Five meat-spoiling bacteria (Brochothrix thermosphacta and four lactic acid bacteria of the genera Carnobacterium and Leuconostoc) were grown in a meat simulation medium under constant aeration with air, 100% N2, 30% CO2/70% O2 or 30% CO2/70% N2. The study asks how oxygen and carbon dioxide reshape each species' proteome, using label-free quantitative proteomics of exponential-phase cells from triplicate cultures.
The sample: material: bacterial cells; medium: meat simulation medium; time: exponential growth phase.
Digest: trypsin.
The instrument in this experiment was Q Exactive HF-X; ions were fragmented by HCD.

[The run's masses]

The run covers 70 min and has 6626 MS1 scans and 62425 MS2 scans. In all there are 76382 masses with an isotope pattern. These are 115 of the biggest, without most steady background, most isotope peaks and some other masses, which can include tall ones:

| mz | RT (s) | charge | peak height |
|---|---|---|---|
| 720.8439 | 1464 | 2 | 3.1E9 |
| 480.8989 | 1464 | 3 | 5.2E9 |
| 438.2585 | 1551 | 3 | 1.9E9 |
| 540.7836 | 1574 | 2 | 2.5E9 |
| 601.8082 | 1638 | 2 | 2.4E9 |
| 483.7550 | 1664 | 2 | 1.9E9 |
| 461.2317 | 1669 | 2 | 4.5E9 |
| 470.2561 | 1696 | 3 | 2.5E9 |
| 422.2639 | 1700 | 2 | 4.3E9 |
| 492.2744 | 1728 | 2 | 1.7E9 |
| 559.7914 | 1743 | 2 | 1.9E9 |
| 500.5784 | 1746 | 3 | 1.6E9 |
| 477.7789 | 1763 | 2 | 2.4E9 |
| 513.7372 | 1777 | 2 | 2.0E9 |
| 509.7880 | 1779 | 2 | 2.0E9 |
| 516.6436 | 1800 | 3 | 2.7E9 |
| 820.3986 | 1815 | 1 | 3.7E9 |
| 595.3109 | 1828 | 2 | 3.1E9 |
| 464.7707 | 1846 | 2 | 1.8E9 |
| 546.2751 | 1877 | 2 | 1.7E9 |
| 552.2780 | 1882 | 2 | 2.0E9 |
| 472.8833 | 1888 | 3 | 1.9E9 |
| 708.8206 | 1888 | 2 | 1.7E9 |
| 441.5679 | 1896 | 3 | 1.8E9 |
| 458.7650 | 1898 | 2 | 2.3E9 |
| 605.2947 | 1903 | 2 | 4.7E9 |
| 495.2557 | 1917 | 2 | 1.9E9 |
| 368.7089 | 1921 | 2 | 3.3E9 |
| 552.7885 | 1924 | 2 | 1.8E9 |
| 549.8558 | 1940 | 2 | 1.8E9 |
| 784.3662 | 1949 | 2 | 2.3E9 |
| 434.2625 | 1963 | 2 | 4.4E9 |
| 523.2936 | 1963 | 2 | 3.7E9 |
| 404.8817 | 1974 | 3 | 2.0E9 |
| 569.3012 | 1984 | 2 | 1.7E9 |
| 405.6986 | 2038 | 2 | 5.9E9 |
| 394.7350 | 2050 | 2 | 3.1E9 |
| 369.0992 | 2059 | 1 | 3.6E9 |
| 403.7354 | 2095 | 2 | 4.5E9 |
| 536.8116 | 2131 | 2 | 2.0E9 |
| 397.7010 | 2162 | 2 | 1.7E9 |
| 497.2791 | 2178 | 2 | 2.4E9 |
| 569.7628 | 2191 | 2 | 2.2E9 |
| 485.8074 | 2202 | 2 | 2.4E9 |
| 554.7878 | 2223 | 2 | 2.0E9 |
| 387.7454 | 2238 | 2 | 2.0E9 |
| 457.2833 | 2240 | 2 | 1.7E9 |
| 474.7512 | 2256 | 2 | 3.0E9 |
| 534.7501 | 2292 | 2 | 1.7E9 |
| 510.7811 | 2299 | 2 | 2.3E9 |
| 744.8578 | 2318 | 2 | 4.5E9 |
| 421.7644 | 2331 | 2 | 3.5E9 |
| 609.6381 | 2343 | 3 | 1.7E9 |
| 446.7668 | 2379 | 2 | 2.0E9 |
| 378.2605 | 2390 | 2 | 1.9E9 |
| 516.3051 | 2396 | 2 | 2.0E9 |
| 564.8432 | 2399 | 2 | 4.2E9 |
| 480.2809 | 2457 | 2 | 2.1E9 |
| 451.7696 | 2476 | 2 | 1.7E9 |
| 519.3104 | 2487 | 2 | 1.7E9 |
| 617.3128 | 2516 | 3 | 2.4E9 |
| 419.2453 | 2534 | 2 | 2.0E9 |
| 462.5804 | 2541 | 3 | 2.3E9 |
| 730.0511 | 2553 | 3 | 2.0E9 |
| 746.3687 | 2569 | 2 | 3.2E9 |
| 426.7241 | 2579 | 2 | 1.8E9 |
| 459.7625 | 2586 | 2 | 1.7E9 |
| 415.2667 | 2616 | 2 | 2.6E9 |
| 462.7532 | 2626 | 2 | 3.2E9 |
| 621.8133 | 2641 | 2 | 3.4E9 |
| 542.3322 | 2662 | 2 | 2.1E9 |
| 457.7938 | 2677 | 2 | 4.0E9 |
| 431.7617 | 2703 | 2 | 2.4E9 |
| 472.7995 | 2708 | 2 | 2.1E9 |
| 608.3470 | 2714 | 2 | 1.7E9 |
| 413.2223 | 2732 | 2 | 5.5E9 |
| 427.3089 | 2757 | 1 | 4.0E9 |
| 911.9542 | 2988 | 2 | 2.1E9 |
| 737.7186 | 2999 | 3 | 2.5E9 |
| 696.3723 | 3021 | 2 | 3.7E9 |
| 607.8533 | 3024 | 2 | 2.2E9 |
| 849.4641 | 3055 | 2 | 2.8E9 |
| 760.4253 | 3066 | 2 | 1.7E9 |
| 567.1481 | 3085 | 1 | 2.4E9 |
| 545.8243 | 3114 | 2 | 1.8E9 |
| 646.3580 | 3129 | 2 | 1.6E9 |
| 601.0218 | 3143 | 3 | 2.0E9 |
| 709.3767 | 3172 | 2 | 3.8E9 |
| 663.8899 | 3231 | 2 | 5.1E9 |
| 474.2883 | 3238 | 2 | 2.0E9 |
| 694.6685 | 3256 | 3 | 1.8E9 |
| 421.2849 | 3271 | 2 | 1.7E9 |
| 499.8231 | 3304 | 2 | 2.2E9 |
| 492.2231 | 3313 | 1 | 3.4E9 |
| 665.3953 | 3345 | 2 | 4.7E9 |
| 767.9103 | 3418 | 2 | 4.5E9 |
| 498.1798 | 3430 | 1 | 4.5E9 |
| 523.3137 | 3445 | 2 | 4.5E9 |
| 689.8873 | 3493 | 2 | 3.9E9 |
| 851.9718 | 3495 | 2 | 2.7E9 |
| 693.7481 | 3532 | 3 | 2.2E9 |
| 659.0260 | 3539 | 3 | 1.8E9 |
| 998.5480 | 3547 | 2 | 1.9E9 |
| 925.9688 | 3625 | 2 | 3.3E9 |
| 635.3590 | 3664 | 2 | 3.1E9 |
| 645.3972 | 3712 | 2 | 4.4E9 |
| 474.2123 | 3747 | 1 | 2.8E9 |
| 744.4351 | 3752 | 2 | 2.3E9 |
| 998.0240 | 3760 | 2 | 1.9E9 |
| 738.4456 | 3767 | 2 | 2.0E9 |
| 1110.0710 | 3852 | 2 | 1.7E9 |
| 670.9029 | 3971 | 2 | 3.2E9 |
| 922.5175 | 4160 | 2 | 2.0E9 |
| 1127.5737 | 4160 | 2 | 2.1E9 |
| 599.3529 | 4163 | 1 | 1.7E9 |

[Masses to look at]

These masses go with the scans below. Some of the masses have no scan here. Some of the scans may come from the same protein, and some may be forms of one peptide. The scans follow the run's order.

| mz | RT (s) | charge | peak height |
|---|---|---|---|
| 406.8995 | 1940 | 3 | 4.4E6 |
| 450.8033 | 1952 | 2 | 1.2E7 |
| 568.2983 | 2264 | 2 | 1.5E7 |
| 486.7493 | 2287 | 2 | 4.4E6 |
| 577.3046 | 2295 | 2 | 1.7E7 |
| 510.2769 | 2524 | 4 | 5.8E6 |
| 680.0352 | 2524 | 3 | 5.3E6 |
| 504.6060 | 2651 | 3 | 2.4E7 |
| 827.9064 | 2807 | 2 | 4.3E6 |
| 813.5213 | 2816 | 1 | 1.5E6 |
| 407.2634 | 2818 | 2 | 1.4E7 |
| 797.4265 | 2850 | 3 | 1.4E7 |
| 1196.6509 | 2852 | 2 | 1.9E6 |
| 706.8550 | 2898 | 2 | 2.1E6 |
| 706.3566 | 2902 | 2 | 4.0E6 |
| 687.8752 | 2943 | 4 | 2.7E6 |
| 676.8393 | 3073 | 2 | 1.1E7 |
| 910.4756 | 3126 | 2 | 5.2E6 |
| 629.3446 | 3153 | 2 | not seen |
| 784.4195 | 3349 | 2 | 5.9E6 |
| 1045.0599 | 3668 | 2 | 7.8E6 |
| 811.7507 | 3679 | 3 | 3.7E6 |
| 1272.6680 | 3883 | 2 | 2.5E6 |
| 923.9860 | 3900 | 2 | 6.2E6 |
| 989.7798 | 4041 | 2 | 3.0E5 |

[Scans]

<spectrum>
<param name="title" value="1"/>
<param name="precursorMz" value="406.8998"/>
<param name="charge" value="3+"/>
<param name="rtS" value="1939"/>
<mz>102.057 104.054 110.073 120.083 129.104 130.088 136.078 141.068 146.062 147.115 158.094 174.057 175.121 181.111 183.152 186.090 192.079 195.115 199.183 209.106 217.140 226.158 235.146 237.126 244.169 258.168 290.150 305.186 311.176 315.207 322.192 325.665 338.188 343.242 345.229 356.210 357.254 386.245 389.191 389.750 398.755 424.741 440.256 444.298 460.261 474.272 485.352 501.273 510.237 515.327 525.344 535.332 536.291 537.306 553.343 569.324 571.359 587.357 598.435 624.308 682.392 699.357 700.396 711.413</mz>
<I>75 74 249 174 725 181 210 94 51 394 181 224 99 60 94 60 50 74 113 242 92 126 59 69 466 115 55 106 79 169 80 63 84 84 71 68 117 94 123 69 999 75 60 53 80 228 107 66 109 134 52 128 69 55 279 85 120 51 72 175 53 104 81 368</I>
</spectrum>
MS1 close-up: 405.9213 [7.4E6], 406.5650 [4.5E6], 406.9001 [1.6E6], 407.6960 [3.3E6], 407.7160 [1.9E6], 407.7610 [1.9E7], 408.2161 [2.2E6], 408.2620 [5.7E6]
Hits:
1) NALAHPLDAPAK with an M+1 precursor - probable, 95%
Interpreted peaks:
| m/z | ion |
|---|---|
| 110.073 | imm. H |
| 129.104 | y1-H2O+ |
| 130.088 | y1-NH3+ |
| 147.115 | y1+ |
| 158.094 | a2+ |
| 186.090 | b2+ |
| 315.207 | y3+ |
| 322.192 | int. LAH |
| 356.210 | y7++ |
| 386.245 | y4+ |
| 424.741 | y8++ |
| 460.261 | y9++ |
| 501.273 | y5+ |
| 536.291 | b11++ |
| 711.413 | y7+ |

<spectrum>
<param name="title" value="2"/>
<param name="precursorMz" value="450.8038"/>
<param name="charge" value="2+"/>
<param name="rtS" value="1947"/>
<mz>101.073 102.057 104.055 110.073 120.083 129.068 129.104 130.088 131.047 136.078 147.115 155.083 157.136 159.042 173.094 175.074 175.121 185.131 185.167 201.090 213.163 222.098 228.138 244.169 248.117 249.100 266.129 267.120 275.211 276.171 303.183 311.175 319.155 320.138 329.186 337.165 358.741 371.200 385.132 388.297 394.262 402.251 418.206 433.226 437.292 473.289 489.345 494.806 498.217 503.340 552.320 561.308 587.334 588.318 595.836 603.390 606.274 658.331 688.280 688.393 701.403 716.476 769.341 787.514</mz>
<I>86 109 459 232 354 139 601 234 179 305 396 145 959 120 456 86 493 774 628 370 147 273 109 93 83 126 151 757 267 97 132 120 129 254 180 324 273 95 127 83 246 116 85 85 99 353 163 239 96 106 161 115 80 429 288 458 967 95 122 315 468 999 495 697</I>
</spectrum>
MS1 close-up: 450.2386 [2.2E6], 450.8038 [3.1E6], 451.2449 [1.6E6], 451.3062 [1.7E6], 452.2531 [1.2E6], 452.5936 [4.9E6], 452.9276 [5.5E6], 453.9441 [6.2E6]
Hits:
1) LALNTIKK - confident, 99%
Interpreted peaks:
| m/z | ion |
|---|---|
| 129.104 | y1-H2O+ |
| 130.088 | y1-NH3+ |
| 147.115 | y1+ |
| 157.136 | a2+ |
| 185.131 | b2+ |
| 275.211 | y2+ |
| 311.175 | int. LNT-H2O |
| 329.186 | int. LNT |
| 358.741 | y6++ |
| 388.297 | y3+ |
| 394.262 | y7++ |
| 489.345 | y4+ |
| 603.390 | y5+ |
| 716.476 | y6+ |
| 787.514 | y7+ |

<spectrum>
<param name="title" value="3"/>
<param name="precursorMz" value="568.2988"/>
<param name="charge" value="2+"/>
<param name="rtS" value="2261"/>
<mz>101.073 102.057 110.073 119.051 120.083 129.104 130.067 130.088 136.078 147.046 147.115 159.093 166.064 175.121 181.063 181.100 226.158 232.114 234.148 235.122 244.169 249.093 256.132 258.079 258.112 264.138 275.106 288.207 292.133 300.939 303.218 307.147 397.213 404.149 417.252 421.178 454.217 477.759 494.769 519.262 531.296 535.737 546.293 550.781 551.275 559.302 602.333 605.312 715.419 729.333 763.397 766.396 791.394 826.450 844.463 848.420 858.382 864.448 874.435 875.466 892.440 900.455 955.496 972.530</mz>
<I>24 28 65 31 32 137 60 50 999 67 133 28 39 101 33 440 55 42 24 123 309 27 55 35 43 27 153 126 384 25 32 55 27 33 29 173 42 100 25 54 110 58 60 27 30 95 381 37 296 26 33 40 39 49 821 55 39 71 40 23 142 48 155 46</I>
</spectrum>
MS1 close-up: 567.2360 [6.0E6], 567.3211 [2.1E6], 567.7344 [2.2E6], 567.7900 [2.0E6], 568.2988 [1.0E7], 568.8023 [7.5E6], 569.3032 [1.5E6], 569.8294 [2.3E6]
Hits:
1) YQEIANEIR - confident, 99%
Interpreted peaks:
| m/z | ion |
|---|---|
| 101.073 | imm. Q |
| 102.057 | imm. E |
| 136.078 | imm. Y |
| 175.121 | y1+ |
| 258.112 | int. QE |
| 264.138 | a2+ |
| 275.106 | b2-NH3+ |
| 288.207 | y2+ |
| 292.133 | b2+ |
| 404.149 | b3-NH3+ |
| 417.252 | y3+ |
| 421.178 | b3+ |
| 477.759 | y8-H2O++ |
| 531.296 | y4+ |
| 602.333 | y5+ |
| 715.419 | y6+ |
| 826.450 | y7-H2O+ |
| 844.463 | y7+ |
| 955.496 | y8-NH3+ |
| 972.530 | y8+ |

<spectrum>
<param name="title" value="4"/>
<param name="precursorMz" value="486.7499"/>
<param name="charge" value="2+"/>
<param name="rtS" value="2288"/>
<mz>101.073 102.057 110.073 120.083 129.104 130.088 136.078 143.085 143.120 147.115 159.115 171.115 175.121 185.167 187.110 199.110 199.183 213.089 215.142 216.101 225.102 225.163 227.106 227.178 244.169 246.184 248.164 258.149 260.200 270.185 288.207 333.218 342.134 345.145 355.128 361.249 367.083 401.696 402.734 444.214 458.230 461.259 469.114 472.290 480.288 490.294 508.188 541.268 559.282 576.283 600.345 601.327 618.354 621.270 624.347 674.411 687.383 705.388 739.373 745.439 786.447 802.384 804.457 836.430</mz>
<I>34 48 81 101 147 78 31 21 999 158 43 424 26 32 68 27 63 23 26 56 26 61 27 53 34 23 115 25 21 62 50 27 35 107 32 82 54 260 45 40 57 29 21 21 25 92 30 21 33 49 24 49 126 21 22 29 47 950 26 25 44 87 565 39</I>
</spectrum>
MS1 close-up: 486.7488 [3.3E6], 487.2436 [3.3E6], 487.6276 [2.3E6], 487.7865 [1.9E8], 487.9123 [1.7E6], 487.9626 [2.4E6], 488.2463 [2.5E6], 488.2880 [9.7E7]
Hits:
1) GIPEDWQK - confident, 98%
Interpreted peaks:
| m/z | ion |
|---|---|
| 101.073 | imm. Q |
| 102.057 | imm. E |
| 129.104 | y1-H2O+ |
| 130.088 | y1-NH3+ |
| 143.120 | a2+ |
| 147.115 | y1+ |
| 171.115 | b2+ |
| 258.149 | y2-NH3+ |
| 342.134 | int. PED |
| 401.696 | y6++ |
| 461.259 | y3+ |
| 576.283 | y4+ |
| 802.384 | y6+ |

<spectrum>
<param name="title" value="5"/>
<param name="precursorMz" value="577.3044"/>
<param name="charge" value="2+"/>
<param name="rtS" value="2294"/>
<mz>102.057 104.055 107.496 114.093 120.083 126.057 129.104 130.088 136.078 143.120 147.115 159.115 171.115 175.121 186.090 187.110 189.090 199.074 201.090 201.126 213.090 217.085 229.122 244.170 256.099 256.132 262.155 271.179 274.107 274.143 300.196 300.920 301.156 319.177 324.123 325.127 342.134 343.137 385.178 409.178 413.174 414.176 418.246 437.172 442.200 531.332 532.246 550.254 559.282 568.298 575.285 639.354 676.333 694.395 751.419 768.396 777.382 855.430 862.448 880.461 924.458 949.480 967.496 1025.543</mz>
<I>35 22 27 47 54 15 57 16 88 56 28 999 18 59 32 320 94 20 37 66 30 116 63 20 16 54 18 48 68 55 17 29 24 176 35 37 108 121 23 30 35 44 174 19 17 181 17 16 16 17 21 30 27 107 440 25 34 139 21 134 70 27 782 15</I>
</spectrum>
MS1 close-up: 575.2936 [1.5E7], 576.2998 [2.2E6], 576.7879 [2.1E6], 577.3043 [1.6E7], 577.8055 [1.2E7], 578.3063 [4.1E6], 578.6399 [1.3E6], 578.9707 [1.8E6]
Hits:
1) SVSEGYLVGSR - confident, 99%
Interpreted peaks:
| m/z | ion |
|---|---|
| 102.057 | imm. E |
| 136.078 | imm. Y |
| 159.115 | a2+ |
| 175.121 | y1+ |
| 187.110 | b2+ |
| 189.090 | int. SE-CO |
| 199.074 | int. SE-H2O |
| 217.085 | int. SE |
| 256.132 | b3-H2O+ |
| 262.155 | y2+ |
| 274.107 | int. SEG |
| 274.143 | b3+ |
| 319.177 | y3+ |
| 385.178 | b4-H2O+ |
| 418.246 | y4+ |
| 437.172 | int. SEGY |
| 442.200 | b5-H2O+ |
| 531.332 | y5+ |
| 568.298 | parent-H2O++ |
| 694.395 | y6+ |
| 751.419 | y7+ |
| 862.448 | y8-H2O+ |
| 880.461 | y8+ |
| 949.480 | y9-H2O+ |
| 967.496 | y9+ |
Probably mixed in: VEFTTGDVER, charge 2, m/z 576.79; its peaks: b2+ 229.122, y5+ 575.285, y6+ 676.333, y7+ 777.382, y8+ 924.458

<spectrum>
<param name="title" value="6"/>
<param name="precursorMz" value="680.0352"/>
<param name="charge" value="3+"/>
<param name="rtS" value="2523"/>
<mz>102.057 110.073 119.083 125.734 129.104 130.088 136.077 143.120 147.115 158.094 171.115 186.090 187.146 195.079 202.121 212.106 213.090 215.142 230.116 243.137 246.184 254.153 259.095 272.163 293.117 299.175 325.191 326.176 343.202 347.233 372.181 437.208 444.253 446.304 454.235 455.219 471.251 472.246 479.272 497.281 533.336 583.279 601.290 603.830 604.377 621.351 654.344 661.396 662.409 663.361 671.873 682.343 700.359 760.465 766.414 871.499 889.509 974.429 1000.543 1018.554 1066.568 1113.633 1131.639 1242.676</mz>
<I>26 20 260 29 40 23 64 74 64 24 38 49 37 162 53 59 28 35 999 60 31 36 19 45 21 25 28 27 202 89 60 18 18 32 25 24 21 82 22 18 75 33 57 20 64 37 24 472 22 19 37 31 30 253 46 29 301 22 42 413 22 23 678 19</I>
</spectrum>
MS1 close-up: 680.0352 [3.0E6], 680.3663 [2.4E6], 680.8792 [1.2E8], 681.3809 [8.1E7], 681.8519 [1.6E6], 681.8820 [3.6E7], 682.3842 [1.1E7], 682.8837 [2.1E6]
Hits:
1) QTITVEQEGSFAGLMVSLK - probable, 85%
Interpreted peaks:
| m/z | ion |
|---|---|
| 102.057 | imm. E |
| 129.104 | y1-H2O+ |
| 130.088 | y1-NH3+ |
| 147.115 | y1+ |
| 202.121 | a2+ |
| 212.106 | b2-H2O+ |
| 213.090 | b2-NH3+ |
| 215.142 | y4-NH3++ |
| 230.116 | b2+ |
| 325.191 | b3-H2O+ |
| 326.176 | b3-NH3+ |
| 343.202 | b3+ |
| 347.233 | y3+ |
| 444.253 | b4+ |
| 446.304 | y4+ |

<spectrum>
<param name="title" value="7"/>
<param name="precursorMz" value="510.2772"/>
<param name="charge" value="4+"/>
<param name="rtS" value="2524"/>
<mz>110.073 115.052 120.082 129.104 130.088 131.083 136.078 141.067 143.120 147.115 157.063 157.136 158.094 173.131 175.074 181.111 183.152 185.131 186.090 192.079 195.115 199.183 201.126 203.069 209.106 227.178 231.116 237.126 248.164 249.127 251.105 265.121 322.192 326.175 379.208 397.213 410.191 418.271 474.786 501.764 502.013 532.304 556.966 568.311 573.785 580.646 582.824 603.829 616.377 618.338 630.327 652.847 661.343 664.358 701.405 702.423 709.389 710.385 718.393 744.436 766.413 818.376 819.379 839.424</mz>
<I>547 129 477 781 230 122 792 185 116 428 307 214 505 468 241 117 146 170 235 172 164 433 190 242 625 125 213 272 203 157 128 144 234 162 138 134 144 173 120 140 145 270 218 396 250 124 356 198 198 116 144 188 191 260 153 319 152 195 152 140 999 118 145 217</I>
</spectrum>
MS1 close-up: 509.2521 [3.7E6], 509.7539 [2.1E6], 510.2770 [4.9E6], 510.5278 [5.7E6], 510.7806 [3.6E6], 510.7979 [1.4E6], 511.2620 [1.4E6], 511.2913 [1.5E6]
Hits:
1) NALAHPLDAPAKEYEGLTK - confident, 99%
Interpreted peaks:
| m/z | ion |
|---|---|
| 110.073 | imm. H |
| 129.104 | y1-H2O+ |
| 130.088 | y1-NH3+ |
| 136.078 | imm. Y |
| 147.115 | y1+ |
| 158.094 | a2+ |
| 186.090 | b2+ |
| 201.126 | y4-NH3++ |
| 248.164 | y2+ |
| 322.192 | int. LAH |
| 326.175 | int. PLD |
| 379.208 | y10+++ |
| 397.213 | int. PLDA |
| 418.271 | y4+ |
| 556.966 | y15+++ |
| 568.311 | y10++ |
| 580.646 | y16+++ |
| 603.829 | y11++ |
| 618.338 | y17+++ |
| 661.343 | y12++ |
| 710.385 | y6+ |
| 766.413 | y14++ |
| 839.424 | y7+ |

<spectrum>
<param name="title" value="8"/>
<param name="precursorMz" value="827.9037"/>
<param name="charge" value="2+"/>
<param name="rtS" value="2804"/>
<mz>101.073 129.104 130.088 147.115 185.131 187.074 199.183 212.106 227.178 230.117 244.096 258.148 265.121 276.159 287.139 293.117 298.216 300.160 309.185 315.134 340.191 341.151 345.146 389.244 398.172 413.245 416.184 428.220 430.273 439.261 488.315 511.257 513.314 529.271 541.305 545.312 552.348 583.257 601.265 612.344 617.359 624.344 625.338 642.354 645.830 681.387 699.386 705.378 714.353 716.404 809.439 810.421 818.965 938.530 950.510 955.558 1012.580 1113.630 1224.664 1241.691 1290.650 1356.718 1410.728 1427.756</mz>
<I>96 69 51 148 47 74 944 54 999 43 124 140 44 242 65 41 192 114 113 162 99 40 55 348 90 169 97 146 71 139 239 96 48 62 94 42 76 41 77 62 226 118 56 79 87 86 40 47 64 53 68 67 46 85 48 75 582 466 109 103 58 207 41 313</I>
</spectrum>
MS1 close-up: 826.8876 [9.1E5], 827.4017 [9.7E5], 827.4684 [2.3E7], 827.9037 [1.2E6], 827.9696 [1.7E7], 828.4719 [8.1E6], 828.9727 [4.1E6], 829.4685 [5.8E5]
Hits:
1) EYAPNEYEIIAGER with an M+1 precursor - possible, 45%
Interpreted peaks:
| m/z | ion |
|---|---|
| 265.121 | a2+ |
| 287.139 | y2-NH3+ |
| 293.117 | b2+ |
| 545.312 | y5+ |
| 645.830 | y11++ |
| 950.510 | y8+ |
| 1290.650 | y11+ |

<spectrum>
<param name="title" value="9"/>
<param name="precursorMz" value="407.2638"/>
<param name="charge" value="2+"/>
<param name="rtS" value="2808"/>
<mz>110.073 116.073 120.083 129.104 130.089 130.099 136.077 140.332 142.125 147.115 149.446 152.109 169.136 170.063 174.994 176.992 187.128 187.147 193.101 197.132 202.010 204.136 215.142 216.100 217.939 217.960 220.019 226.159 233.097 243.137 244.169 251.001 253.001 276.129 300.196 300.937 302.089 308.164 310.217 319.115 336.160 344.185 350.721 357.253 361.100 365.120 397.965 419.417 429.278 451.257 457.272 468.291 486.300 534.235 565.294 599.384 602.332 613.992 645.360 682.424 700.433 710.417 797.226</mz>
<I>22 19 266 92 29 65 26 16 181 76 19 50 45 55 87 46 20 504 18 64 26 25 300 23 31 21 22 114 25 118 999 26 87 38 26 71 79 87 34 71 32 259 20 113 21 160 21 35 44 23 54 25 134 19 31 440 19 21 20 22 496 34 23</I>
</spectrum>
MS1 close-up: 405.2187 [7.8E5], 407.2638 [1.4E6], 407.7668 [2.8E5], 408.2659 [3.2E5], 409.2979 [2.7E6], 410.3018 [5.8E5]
Hits:
1) ITIEIPK - probable, 95%
Interpreted peaks:
| m/z | ion |
|---|---|
| 129.104 | y1-H2O+ |
| 130.089 | y1-NH3+ |
| 147.115 | y1+ |
| 187.147 | a2+ |
| 197.132 | b2-H2O+ |
| 215.142 | b2+ |
| 226.159 | y2-H2O+ |
| 243.137 | int. IE |
| 244.169 | y2+ |
| 300.196 | y5++ |
| 310.217 | b3-H2O+ |
| 344.185 | int. TIE |
| 350.721 | y6++ |
| 357.253 | y3+ |
| 429.278 | a4+ |
| 457.272 | b4+ |
| 468.291 | y4-H2O+ |
| 486.300 | y4+ |
| 599.384 | y5+ |
| 682.424 | y6-H2O+ |
| 700.433 | y6+ |

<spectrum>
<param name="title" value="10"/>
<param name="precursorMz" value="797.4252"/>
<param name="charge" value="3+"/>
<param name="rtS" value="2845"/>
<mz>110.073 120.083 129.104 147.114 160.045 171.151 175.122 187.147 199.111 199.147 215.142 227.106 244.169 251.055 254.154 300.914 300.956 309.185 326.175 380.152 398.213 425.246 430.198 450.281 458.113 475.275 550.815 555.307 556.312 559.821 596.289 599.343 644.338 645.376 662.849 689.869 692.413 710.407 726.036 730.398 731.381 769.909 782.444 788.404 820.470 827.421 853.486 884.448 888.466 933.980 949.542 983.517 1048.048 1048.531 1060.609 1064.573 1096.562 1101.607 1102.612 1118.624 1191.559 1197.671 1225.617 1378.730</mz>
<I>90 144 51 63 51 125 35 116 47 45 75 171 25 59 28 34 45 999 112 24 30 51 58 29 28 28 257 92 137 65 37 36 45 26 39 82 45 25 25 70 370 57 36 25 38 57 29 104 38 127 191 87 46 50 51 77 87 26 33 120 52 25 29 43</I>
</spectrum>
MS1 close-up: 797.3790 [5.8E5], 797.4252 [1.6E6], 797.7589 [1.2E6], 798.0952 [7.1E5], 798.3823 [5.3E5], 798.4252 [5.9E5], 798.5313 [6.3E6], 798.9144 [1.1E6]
Hits:
1) VVPEVVNDTIVNEEAHQTIQR - probable, 90%
Interpreted peaks:
| m/z | ion |
|---|---|
| 110.073 | imm. H |
| 171.151 | a2+ |
| 175.122 | y1+ |
| 199.147 | b2+ |
| 425.246 | b4+ |
| 645.376 | y5+ |
| 662.849 | y11++ |
| 731.381 | y19+++ |
| 769.909 | y13++ |
| 782.444 | y6+ |
| 827.421 | y14++ |
| 884.448 | y15++ |
| 933.980 | y16++ |
| 983.517 | y17++ |
| 1048.048 | y18++ |
| 1096.562 | y19++ |
| 1225.617 | y10+ |
Probably mixed in: TLSGGIDPAAFYRPK, charge 2, m/z 796.94; its peaks: y1+ 147.114, b2+ 215.142, y2+ 244.169, y5+ 710.407, y8+ 949.542, y9+ 1064.573, y13+ 1378.730

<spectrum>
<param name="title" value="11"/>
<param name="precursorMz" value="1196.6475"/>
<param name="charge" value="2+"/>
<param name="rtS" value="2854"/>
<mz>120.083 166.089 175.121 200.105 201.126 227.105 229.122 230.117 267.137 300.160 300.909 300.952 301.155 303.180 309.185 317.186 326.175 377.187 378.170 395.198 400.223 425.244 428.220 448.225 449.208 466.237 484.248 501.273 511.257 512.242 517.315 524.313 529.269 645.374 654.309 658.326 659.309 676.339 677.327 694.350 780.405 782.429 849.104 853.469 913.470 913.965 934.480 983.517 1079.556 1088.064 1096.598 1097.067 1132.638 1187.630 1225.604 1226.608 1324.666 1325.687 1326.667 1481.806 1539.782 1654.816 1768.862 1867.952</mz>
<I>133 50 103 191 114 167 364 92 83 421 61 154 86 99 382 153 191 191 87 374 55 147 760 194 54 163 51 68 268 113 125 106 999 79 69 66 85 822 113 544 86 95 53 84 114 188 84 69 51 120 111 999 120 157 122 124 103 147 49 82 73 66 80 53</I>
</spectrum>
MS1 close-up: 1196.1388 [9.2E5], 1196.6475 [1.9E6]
Hits:
1) VVPEVVN[Deamidated]DTIVNEEAHQTIQR with an M+1 precursor - possible, 45%
2) VVPEVVNDTIVN[Deamidated]EEAHQTIQR with an M+1 precursor - possible, 45%
Interpreted peaks for the leading candidate:
| m/z | ion |
|---|---|
| 175.121 | y1+ |
| 303.180 | y2+ |
| 425.244 | b4+ |
| 517.315 | y4+ |
| 524.313 | b5+ |
| 645.374 | y5+ |
| 782.429 | y6+ |
| 853.469 | y7+ |
| 1225.604 | y10+ |
| 1226.608 | y10+ 13C |
| 1324.666 | y11+ |
| 1768.862 | y15+ |

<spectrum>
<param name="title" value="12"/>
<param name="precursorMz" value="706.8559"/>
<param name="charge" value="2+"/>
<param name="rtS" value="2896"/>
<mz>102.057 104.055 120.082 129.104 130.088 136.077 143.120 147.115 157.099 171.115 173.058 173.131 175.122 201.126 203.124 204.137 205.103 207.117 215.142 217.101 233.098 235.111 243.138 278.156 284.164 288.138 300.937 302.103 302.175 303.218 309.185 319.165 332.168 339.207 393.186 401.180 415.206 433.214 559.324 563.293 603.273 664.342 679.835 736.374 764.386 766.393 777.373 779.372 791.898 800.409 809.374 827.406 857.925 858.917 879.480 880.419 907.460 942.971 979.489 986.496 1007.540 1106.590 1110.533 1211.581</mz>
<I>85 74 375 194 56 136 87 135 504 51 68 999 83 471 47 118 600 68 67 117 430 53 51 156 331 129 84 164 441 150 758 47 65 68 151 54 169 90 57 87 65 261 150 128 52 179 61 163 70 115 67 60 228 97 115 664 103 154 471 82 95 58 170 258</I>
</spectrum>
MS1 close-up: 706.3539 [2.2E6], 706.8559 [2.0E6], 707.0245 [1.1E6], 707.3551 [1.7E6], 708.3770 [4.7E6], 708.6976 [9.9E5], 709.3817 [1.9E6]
Hits:
1) SITMVTDTGIDMK with an M+1 precursor - confident, 99%
Interpreted peaks:
| m/z | ion |
|---|---|
| 104.055 | imm. M |
| 129.104 | y1-H2O+ |
| 130.088 | y1-NH3+ |
| 143.120 | int. GI-CO |
| 147.115 | y1+ |
| 171.115 | int. GI |
| 173.131 | a2+ |
| 201.126 | b2+ |
| 205.103 | int. TM-CO |
| 215.142 | int. IT |
| 233.098 | int. TM |
| 278.156 | y2+ |
| 284.164 | b3-H2O+ |
| 302.175 | b3+ |
| 332.168 | int. TMV |
| 393.186 | y3+ |
| 415.206 | b4-H2O+ |
| 433.214 | b4+ |
| 563.293 | y5+ |
| 664.342 | y6+ |
| 779.372 | y7+ |
| 880.419 | y8+ |
| 979.489 | y9+ |
| 1110.533 | y10+ |
| 1211.581 | y11+ |

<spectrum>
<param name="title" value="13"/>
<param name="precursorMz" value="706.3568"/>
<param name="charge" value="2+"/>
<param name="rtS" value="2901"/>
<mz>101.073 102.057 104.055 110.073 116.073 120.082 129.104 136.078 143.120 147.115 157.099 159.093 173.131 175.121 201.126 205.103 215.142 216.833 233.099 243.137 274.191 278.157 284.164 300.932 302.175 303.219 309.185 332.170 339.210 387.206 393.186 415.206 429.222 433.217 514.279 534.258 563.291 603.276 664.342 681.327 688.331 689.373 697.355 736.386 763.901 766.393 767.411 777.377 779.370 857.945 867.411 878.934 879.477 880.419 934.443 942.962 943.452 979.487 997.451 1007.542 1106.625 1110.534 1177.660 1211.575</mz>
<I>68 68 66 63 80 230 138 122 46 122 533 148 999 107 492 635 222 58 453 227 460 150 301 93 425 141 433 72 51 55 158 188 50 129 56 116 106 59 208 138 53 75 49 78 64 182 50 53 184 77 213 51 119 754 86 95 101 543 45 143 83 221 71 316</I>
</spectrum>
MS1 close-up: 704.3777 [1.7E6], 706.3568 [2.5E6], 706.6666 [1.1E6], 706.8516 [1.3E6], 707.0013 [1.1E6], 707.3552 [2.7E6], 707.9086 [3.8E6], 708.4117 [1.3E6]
Hits:
1) SITMVTDTGIDMK - confident, 99%
Interpreted peaks:
| m/z | ion |
|---|---|
| 104.055 | imm. M |
| 129.104 | y1-H2O+ |
| 147.115 | y1+ |
| 173.131 | a2+ |
| 201.126 | b2+ |
| 205.103 | int. TM-CO |
| 215.142 | int. IT |
| 233.099 | int. TM |
| 278.157 | y2+ |
| 284.164 | b3-H2O+ |
| 302.175 | b3+ |
| 332.170 | int. TMV |
| 393.186 | y3+ |
| 415.206 | b4-H2O+ |
| 433.217 | b4+ |
| 514.279 | b5-H2O+ |
| 563.291 | y5+ |
| 664.342 | y6+ |
| 779.370 | y7+ |
| 880.419 | y8+ |
| 979.487 | y9+ |
| 1110.534 | y10+ |
| 1211.575 | y11+ |

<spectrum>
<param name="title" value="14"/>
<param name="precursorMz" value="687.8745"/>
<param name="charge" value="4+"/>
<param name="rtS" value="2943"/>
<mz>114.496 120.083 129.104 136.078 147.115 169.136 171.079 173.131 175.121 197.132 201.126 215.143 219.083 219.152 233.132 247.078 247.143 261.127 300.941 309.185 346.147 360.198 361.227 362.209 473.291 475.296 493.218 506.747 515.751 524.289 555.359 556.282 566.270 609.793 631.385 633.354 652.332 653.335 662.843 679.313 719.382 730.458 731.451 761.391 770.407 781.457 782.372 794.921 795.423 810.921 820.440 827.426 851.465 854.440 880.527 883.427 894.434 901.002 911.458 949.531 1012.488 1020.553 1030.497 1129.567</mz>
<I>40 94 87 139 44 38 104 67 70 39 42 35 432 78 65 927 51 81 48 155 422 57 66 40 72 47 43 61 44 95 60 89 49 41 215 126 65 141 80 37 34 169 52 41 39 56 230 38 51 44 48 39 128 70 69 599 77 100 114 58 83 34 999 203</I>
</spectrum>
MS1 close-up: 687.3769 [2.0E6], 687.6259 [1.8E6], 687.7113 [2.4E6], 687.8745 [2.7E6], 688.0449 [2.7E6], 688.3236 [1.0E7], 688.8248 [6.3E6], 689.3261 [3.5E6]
Hits:
1) LDKVVPEVVNDTIVNEEAHQTIQR with an M+2 precursor - likely, 70%
2) LDKVVPEVVN[Deamidated]DTIVNEEAHQTIQR with an M+1 precursor - unlikely, 10%
The 1 Da shift has two readings: isotope or deamidation.
Interpreted peaks for the leading candidate:
| m/z | ion |
|---|---|
| 175.121 | y1+ |
| 201.126 | a2+ |
| 555.359 | b5+ |
| 556.282 | y9++ |
| 662.843 | y11++ |
| 719.382 | y12++ |
| 761.391 | y13-NH3++ |
| 781.457 | b7+ |
| 827.426 | y14++ |
| 880.527 | b8+ |

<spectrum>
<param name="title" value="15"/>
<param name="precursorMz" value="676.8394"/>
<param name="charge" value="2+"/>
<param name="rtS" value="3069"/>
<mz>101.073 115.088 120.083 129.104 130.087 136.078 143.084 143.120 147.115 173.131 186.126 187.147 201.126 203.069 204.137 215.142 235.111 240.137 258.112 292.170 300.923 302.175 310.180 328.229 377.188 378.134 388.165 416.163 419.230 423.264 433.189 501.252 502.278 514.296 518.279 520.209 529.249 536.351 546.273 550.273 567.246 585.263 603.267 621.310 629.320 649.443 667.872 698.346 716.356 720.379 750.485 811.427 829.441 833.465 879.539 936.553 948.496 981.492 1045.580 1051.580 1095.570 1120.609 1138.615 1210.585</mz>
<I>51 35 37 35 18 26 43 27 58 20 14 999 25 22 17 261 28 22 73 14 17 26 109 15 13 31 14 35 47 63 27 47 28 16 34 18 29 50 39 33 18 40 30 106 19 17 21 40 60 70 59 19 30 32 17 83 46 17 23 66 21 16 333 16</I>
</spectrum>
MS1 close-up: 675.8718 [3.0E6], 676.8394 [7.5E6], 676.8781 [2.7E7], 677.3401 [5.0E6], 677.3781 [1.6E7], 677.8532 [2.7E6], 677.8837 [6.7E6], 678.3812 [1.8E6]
Hits:
1) AADFDLVAMSQGK - confident, 99%
Interpreted peaks:
| m/z | ion |
|---|---|
| 101.073 | imm. Q |
| 115.088 | a2+ |
| 120.083 | imm. F |
| 129.104 | y1-H2O+ |
| 130.087 | y1-NH3+ |
| 143.084 | b2+ |
| 147.115 | y1+ |
| 186.126 | y2-H2O+ |
| 204.137 | y2+ |
| 258.112 | b3+ |
| 419.230 | y4+ |
| 520.209 | b5+ |
| 550.273 | y5+ |
| 621.310 | y6+ |
| 720.379 | y7+ |
| 833.465 | y8+ |
| 948.496 | y9+ |
| 1095.570 | y10+ |
| 1210.585 | y11+ |
Probably mixed in: TLSDGETLLIYK, charge 2, m/z 676.88; its peaks: b2+ 215.142, b3+ 302.175, y2+ 310.180, y3+ 423.264, y4+ 536.351, b6+ 603.267, y6+ 750.485, y8+ 936.553, y9+ 1051.580, y10+ 1138.615

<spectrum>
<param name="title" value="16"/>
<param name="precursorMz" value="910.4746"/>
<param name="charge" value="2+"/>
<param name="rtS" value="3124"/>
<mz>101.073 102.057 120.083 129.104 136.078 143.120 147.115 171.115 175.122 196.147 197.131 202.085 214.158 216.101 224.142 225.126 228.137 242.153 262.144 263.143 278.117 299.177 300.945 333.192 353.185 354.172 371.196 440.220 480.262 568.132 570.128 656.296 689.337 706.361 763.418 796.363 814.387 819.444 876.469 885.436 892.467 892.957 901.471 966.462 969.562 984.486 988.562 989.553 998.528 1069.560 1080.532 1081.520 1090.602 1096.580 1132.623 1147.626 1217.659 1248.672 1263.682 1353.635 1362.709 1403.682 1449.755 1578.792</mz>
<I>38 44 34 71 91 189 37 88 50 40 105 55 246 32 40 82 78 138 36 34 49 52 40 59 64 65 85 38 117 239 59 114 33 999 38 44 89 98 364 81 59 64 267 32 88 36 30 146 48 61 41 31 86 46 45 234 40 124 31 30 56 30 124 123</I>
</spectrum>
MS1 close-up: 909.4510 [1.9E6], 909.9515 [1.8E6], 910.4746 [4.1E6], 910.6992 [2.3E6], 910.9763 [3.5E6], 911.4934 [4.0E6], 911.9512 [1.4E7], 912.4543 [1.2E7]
Hits:
1) QIESNTGTLGIPEFGTR - confident, 99%
Interpreted peaks:
| m/z | ion |
|---|---|
| 101.073 | a1+ |
| 102.057 | imm. E |
| 120.083 | imm. F |
| 143.120 | int. LG-CO |
| 171.115 | int. LG |
| 175.122 | y1+ |
| 202.085 | int. SN |
| 214.158 | a2+ |
| 216.101 | int. NT |
| 224.142 | b2-H2O+ |
| 225.126 | b2-NH3+ |
| 242.153 | b2+ |
| 333.192 | y3+ |
| 353.185 | b3-H2O+ |
| 354.172 | b3-NH3+ |
| 371.196 | b3+ |
| 440.220 | b4-H2O+ |
| 480.262 | y4+ |
| 656.296 | b6-NH3+ |
| 689.337 | y6-NH3+ |
| 706.361 | y6+ |
| 819.444 | y7+ |
| 876.469 | y8+ |
| 901.471 | parent-H2O++ |
| 989.553 | y9+ |
| 1090.602 | y10+ |
| 1096.580 | b11-H2O+ |
| 1147.626 | y11+ |
| 1248.672 | y12+ |
| 1362.709 | y13+ |
| 1449.755 | y14+ |
| 1578.792 | y15+ |

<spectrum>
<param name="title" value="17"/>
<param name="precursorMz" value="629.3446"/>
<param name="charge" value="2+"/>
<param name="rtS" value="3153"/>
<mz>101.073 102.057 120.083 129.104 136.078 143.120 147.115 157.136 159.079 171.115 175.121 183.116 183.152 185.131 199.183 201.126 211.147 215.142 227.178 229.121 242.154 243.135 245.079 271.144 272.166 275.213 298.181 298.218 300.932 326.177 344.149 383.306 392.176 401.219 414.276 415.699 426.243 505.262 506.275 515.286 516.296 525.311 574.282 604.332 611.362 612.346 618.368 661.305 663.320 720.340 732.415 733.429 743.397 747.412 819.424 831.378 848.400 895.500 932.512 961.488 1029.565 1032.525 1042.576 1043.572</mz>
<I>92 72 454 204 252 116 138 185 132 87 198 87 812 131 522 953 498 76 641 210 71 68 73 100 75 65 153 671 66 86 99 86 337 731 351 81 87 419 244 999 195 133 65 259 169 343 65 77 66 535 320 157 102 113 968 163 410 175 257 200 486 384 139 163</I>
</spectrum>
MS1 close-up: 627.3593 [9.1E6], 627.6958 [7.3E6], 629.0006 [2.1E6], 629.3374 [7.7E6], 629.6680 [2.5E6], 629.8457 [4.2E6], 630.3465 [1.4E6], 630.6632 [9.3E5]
Hits:
1) DIPLSQVIGC[Carbamidomethyl]R - confident, 99%
Interpreted peaks:
| m/z | ion |
|---|---|
| 101.073 | imm. Q |
| 175.121 | y1+ |
| 201.126 | a2+ |
| 229.121 | b2+ |
| 298.181 | a3+ |
| 326.177 | b3+ |
| 392.176 | y3+ |
| 426.243 | int. PLSQ |
| 505.262 | y4+ |
| 515.286 | y9++ |
| 525.311 | int. PLSQV |
| 604.332 | y5+ |
| 819.424 | y7+ |
| 932.512 | y8+ |
| 1029.565 | y9+ |
Probably mixed in: LLAIQGFDPER, charge 2, m/z 629.85; its peaks: b2+ 227.178, b3+ 298.218, y3+ 401.219, y5+ 663.320, y6+ 720.340, y7+ 848.400, y8+ 961.488, y9+ 1032.525

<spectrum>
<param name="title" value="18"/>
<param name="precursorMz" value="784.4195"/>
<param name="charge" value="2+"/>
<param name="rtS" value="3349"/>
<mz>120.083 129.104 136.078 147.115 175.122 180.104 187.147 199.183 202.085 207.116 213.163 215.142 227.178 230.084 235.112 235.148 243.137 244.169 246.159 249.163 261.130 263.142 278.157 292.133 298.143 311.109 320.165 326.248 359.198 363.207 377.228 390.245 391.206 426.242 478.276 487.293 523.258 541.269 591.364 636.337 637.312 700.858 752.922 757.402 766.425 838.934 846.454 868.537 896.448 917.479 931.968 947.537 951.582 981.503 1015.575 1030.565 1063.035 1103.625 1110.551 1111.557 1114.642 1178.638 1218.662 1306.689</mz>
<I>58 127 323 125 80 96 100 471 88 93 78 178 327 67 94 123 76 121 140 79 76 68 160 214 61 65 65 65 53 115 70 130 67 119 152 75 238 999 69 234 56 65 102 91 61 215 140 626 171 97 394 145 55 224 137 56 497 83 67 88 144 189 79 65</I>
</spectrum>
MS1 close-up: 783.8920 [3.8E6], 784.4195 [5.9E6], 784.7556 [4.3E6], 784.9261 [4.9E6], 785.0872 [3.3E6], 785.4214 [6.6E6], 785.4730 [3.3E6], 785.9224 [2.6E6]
Hits:
1) TLIEYMTENNVLK - probable, 90%
Interpreted peaks:
| m/z | ion |
|---|---|
| 136.078 | imm. Y |
| 147.115 | y1+ |
| 187.147 | a2+ |
| 215.142 | b2+ |
| 1111.557 | y9+ |

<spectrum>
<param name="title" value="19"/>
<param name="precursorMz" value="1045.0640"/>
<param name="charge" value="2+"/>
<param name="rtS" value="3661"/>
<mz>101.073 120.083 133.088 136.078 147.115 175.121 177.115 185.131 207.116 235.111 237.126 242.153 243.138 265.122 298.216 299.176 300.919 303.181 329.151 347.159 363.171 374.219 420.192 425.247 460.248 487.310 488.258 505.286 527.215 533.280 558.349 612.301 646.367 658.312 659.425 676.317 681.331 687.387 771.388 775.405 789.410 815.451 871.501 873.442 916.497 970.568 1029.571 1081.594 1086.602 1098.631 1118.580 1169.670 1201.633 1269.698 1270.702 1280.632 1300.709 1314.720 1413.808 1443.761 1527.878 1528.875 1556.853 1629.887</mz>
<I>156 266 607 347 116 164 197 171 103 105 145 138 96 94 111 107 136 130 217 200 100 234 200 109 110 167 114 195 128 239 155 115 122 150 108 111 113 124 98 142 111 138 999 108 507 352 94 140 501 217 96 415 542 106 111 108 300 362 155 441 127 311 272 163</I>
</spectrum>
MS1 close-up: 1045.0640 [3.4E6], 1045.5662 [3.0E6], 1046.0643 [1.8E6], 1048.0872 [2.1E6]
Hits:
1) AYQGLLELN[Deamidated]GITQEALAQR - confident, 99%
Interpreted peaks:
| m/z | ion |
|---|---|
| 101.073 | imm. Q |
| 136.078 | imm. Y |
| 175.121 | y1+ |
| 207.116 | a2+ |
| 235.111 | b2+ |
| 299.176 | int. QGL |
| 303.181 | y2+ |
| 329.151 | int. QEA |
| 363.171 | b3+ |
| 374.219 | y3+ |
| 420.192 | b4+ |
| 487.310 | y4+ |
| 505.286 | a5+ |
| 533.280 | b5+ |
| 558.349 | y5+ |
| 646.367 | b6+ |
| 687.387 | y6+ |
| 775.405 | b7+ |
| 815.451 | y7+ |
| 916.497 | y8+ |
| 1086.602 | y10+ |
| 1201.633 | y11+ |
| 1314.720 | y12+ |
| 1443.761 | y13+ |
| 1556.853 | y14+ |

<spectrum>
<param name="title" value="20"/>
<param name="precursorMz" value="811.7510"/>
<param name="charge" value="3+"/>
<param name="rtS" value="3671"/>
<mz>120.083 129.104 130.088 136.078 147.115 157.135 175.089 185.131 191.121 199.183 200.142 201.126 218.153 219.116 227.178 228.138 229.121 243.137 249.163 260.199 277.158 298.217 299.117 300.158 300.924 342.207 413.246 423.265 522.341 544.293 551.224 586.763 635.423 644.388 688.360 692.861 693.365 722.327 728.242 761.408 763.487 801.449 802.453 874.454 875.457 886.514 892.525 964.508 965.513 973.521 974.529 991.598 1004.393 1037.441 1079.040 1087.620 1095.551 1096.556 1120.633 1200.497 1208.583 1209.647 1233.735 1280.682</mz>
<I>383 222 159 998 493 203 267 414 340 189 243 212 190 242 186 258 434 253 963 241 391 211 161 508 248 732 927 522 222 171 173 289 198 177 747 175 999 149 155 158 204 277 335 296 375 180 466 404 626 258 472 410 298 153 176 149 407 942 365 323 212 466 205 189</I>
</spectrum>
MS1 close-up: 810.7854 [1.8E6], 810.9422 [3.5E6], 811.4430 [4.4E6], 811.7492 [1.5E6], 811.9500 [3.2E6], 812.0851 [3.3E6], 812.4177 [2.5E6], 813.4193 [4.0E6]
Hits:
1) YLEC[Carbamidomethyl]GEHDPVLEVEQLVYLK - confident, 99%
Interpreted peaks:
| m/z | ion |
|---|---|
| 129.104 | y1-H2O+ |
| 130.088 | y1-NH3+ |
| 136.078 | imm. Y |
| 147.115 | y1+ |
| 249.163 | a2+ |
| 260.199 | y2+ |
| 277.158 | b2+ |
| 423.265 | y3+ |
| 522.341 | y4+ |
| 551.224 | b9++ |
| 635.423 | y5+ |
| 763.487 | y6+ |
| 892.525 | y7+ |
| 991.598 | y8+ |
| 1004.393 | b8+ |
| 1079.040 | y18++ |
| 1120.633 | y9+ |
| 1200.497 | b10+ |
| 1233.735 | y10+ |
Probably mixed in: IDLAIMYLPDESIK, charge 2, m/z 810.93; its peaks: b2+ 229.121, b3+ 342.207, b4+ 413.246, y6+ 688.360, y7+ 801.449, y8+ 964.508, y9+ 1095.551

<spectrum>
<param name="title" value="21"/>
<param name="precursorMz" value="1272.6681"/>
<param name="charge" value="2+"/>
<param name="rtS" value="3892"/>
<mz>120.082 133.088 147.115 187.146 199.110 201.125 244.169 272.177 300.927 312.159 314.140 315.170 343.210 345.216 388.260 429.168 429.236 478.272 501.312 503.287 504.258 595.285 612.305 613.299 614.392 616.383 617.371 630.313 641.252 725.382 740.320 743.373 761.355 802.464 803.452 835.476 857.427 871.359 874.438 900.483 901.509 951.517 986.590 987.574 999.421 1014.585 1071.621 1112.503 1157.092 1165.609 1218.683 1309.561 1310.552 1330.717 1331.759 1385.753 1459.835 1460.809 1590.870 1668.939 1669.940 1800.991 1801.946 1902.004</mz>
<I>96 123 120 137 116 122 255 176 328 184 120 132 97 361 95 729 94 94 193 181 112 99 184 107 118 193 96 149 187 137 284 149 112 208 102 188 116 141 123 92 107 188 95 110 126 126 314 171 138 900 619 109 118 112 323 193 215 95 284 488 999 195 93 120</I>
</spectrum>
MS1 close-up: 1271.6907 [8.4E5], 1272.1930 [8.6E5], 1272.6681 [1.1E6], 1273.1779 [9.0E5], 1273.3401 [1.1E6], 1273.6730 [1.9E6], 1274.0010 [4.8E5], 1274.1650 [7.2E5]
Hits:
1) TIPTDDPDVMQIFGGTEILGVTPK - confident, 99%
Interpreted peaks:
| m/z | ion |
|---|---|
| 120.082 | imm. F |
| 147.115 | y1+ |
| 187.146 | a2+ |
| 244.169 | y2+ |
| 312.159 | int. PDV |
| 314.140 | int. PTD |
| 345.216 | y3+ |
| 429.168 | int. PTDD |
| 501.312 | y5+ |
| 614.392 | y6+ |
| 951.517 | y18++ |
| 1014.585 | y10+ |
| 1071.621 | y11+ |
| 1157.092 | y22-NH3++ |
| 1165.609 | y22++ |
| 1218.683 | y12+ |
| 1331.759 | y13+ |
| 1459.835 | y14+ |
| 1590.870 | y15+ |
| 1902.004 | y18+ |

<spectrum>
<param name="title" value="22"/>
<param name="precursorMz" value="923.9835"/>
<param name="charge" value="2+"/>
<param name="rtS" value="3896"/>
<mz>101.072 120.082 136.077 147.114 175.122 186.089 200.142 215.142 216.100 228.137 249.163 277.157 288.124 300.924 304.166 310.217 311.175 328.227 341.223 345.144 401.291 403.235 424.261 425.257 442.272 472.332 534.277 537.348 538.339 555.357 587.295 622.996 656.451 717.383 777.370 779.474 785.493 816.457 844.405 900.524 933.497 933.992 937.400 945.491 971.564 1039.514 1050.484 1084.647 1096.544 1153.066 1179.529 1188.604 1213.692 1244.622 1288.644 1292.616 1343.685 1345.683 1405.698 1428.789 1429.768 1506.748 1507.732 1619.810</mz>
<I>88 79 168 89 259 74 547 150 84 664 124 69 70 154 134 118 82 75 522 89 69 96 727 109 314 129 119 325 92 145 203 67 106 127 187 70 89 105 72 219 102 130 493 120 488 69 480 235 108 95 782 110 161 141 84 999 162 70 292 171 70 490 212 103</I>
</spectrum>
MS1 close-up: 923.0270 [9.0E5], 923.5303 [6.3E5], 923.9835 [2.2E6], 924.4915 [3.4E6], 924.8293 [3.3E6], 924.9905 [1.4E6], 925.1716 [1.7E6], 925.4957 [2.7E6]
Hits:
1) NLLTILEIC[Carbamidomethyl]NEMVER - confident, 99%
Interpreted peaks:
| m/z | ion |
|---|---|
| 175.122 | y1+ |
| 200.142 | a2+ |
| 215.142 | int. LT |
| 228.137 | b2+ |
| 304.166 | y2+ |
| 310.217 | int. LLT-H2O |
| 328.227 | int. LLT |
| 341.223 | b3+ |
| 403.235 | y3+ |
| 424.261 | b4-H2O+ |
| 442.272 | b4+ |
| 534.277 | y4+ |
| 537.348 | b5-H2O+ |
| 555.357 | b5+ |
| 777.370 | y6+ |
| 779.474 | b7-H2O+ |
| 937.400 | y7+ |
| 1050.484 | y8+ |
| 1179.529 | y9+ |
| 1292.616 | y10+ |
| 1405.698 | y11+ |
| 1506.748 | y12+ |
Probably mixed in: VRDFAQVEGNGAVSQEIADEALALLR, charge 3, m/z 924.49; its peaks: y3+ 401.291, y4+ 472.332, y6+ 656.451, y7+ 785.493, y8+ 900.524, b8+ 945.491, y9+ 971.564, y10+ 1084.647, y11+ 1213.692, b12+ 1244.622, b13+ 1343.685, y13+ 1428.789

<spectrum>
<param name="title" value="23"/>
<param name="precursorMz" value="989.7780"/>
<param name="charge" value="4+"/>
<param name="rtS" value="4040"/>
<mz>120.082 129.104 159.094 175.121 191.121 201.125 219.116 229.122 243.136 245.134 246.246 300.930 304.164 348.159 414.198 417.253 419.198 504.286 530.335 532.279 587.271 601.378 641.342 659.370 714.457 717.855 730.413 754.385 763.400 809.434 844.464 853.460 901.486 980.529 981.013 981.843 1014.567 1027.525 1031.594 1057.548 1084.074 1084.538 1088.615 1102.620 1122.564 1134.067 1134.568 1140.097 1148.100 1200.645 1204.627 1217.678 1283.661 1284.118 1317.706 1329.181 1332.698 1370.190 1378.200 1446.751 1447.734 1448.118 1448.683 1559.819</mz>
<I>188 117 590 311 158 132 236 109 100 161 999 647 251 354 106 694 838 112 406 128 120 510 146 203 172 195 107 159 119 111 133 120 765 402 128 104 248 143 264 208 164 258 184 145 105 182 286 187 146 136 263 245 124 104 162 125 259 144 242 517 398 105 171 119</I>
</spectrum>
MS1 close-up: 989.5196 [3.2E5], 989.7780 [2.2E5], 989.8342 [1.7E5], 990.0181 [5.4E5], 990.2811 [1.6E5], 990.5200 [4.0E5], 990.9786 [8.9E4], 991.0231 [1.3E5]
Hits:
1) GMLEQTKPTTFAELLQISGLSHGTDVWLGNAEELIR with an M+1 precursor - probable, 90%
Interpreted peaks:
| m/z | ion |
|---|---|
| 120.082 | imm. F |
| 159.094 | imm. W |
| 175.121 | y1+ |
| 348.159 | int. FAE |
| 530.335 | y4+ |
| 641.342 | y11-H2O++ |
| 659.370 | y5+ |
| 717.855 | b13++ |
| 730.413 | y6+ |
| 844.464 | y7+ |
| 901.486 | y8+ |
| 1014.567 | y9+ |
| 1027.525 | y19++ |
| 1084.074 | y20++ |
| 1148.100 | y21++ |
| 1200.645 | y10+ |
| 1204.627 | y22++ |
| 1378.200 | b26++ |

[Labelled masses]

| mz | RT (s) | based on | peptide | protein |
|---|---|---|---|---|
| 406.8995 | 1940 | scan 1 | NALAHPLDAPAK with an M+1 precursor | GntR family transcriptional regulator (A0AAW9JU21) |
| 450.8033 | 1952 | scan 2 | LALNTIKK | noc |
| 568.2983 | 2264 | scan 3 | YQEIANEIR | GntR family transcriptional regulator (A0AAW9JU21) |
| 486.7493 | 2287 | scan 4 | GIPEDWQK | polC |
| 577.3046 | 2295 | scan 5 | SVSEGYLVGSR | polC |
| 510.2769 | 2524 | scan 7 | NALAHPLDAPAKEYEGLTK | GntR family transcriptional regulator (A0AAW9JU21) |
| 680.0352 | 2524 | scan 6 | QTITVEQEGSFAGLMVSLK | - |
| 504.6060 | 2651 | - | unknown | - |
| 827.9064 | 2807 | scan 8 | EYAPNEYEIIAGER with an M+1 precursor (only a guess) | noc, if the peptide is right |
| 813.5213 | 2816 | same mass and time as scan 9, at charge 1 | ITIEIPK | noc |
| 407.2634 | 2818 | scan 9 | ITIEIPK | noc |
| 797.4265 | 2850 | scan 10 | VVPEVVNDTIVNEEAHQTIQR | noc |
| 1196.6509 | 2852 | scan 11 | VVPEVVN[Deamidated]DTIVNEEAHQTIQR with an M+1 precursor (uncertain) | noc |
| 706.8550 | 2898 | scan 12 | SITMVTDTGIDMK with an M+1 precursor | noc |
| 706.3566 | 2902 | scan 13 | SITMVTDTGIDMK | noc |
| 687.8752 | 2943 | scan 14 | LDKVVPEVVNDTIVNEEAHQTIQR with an M+2 precursor (uncertain) | noc, if the peptide is right |
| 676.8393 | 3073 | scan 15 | AADFDLVAMSQGK | polC |
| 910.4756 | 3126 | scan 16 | QIESNTGTLGIPEFGTR | polC |
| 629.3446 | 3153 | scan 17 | DIPLSQVIGC[Carbamidomethyl]R | polC |
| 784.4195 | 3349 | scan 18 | TLIEYMTENNVLK | polC |
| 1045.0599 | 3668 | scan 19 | AYQGLLELN[Deamidated]GITQEALAQR | noc |
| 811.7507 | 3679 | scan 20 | YLEC[Carbamidomethyl]GEHDPVLEVEQLVYLK | GntR family transcriptional regulator (A0AAW9JU21) |
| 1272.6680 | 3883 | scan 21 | TIPTDDPDVMQIFGGTEILGVTPK | polC |
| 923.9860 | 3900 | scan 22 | NLLTILEIC[Carbamidomethyl]NEMVER | polC |
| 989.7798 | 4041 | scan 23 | GMLEQTKPTTFAELLQISGLSHGTDVWLGNAEELIR with an M+1 precursor | polC |

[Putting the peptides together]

- Scans 1, 3, 7 and 20: 4 peptides of GntR family transcriptional regulator (RAK27_00780, A0AAW9JU21). These scans cover residues 4-12, 69-87 and 191-210 of its 238 residues.
- Scans 2, 9, 10, 11, 12, 13 and 19: 5 peptides of Nucleoid occlusion protein (noc, A0AAW9K825). These scans cover residues 23-43, 145-163, 258-278 and 290-296 of its 302 residues. Scans 8 and 14 may belong here too.
- Scans 4, 5, 15, 16, 17, 18, 21, 22 and 23: 9 peptides of DNA polymerase III PolC-type (polC, A0AAW9JNV0). These scans cover residues 885-895, 1123-1163, 1167-1202, 1205-1215, 1244-1251, 1308-1320, 1343-1357 and 1423-1435 of its 1449 residues.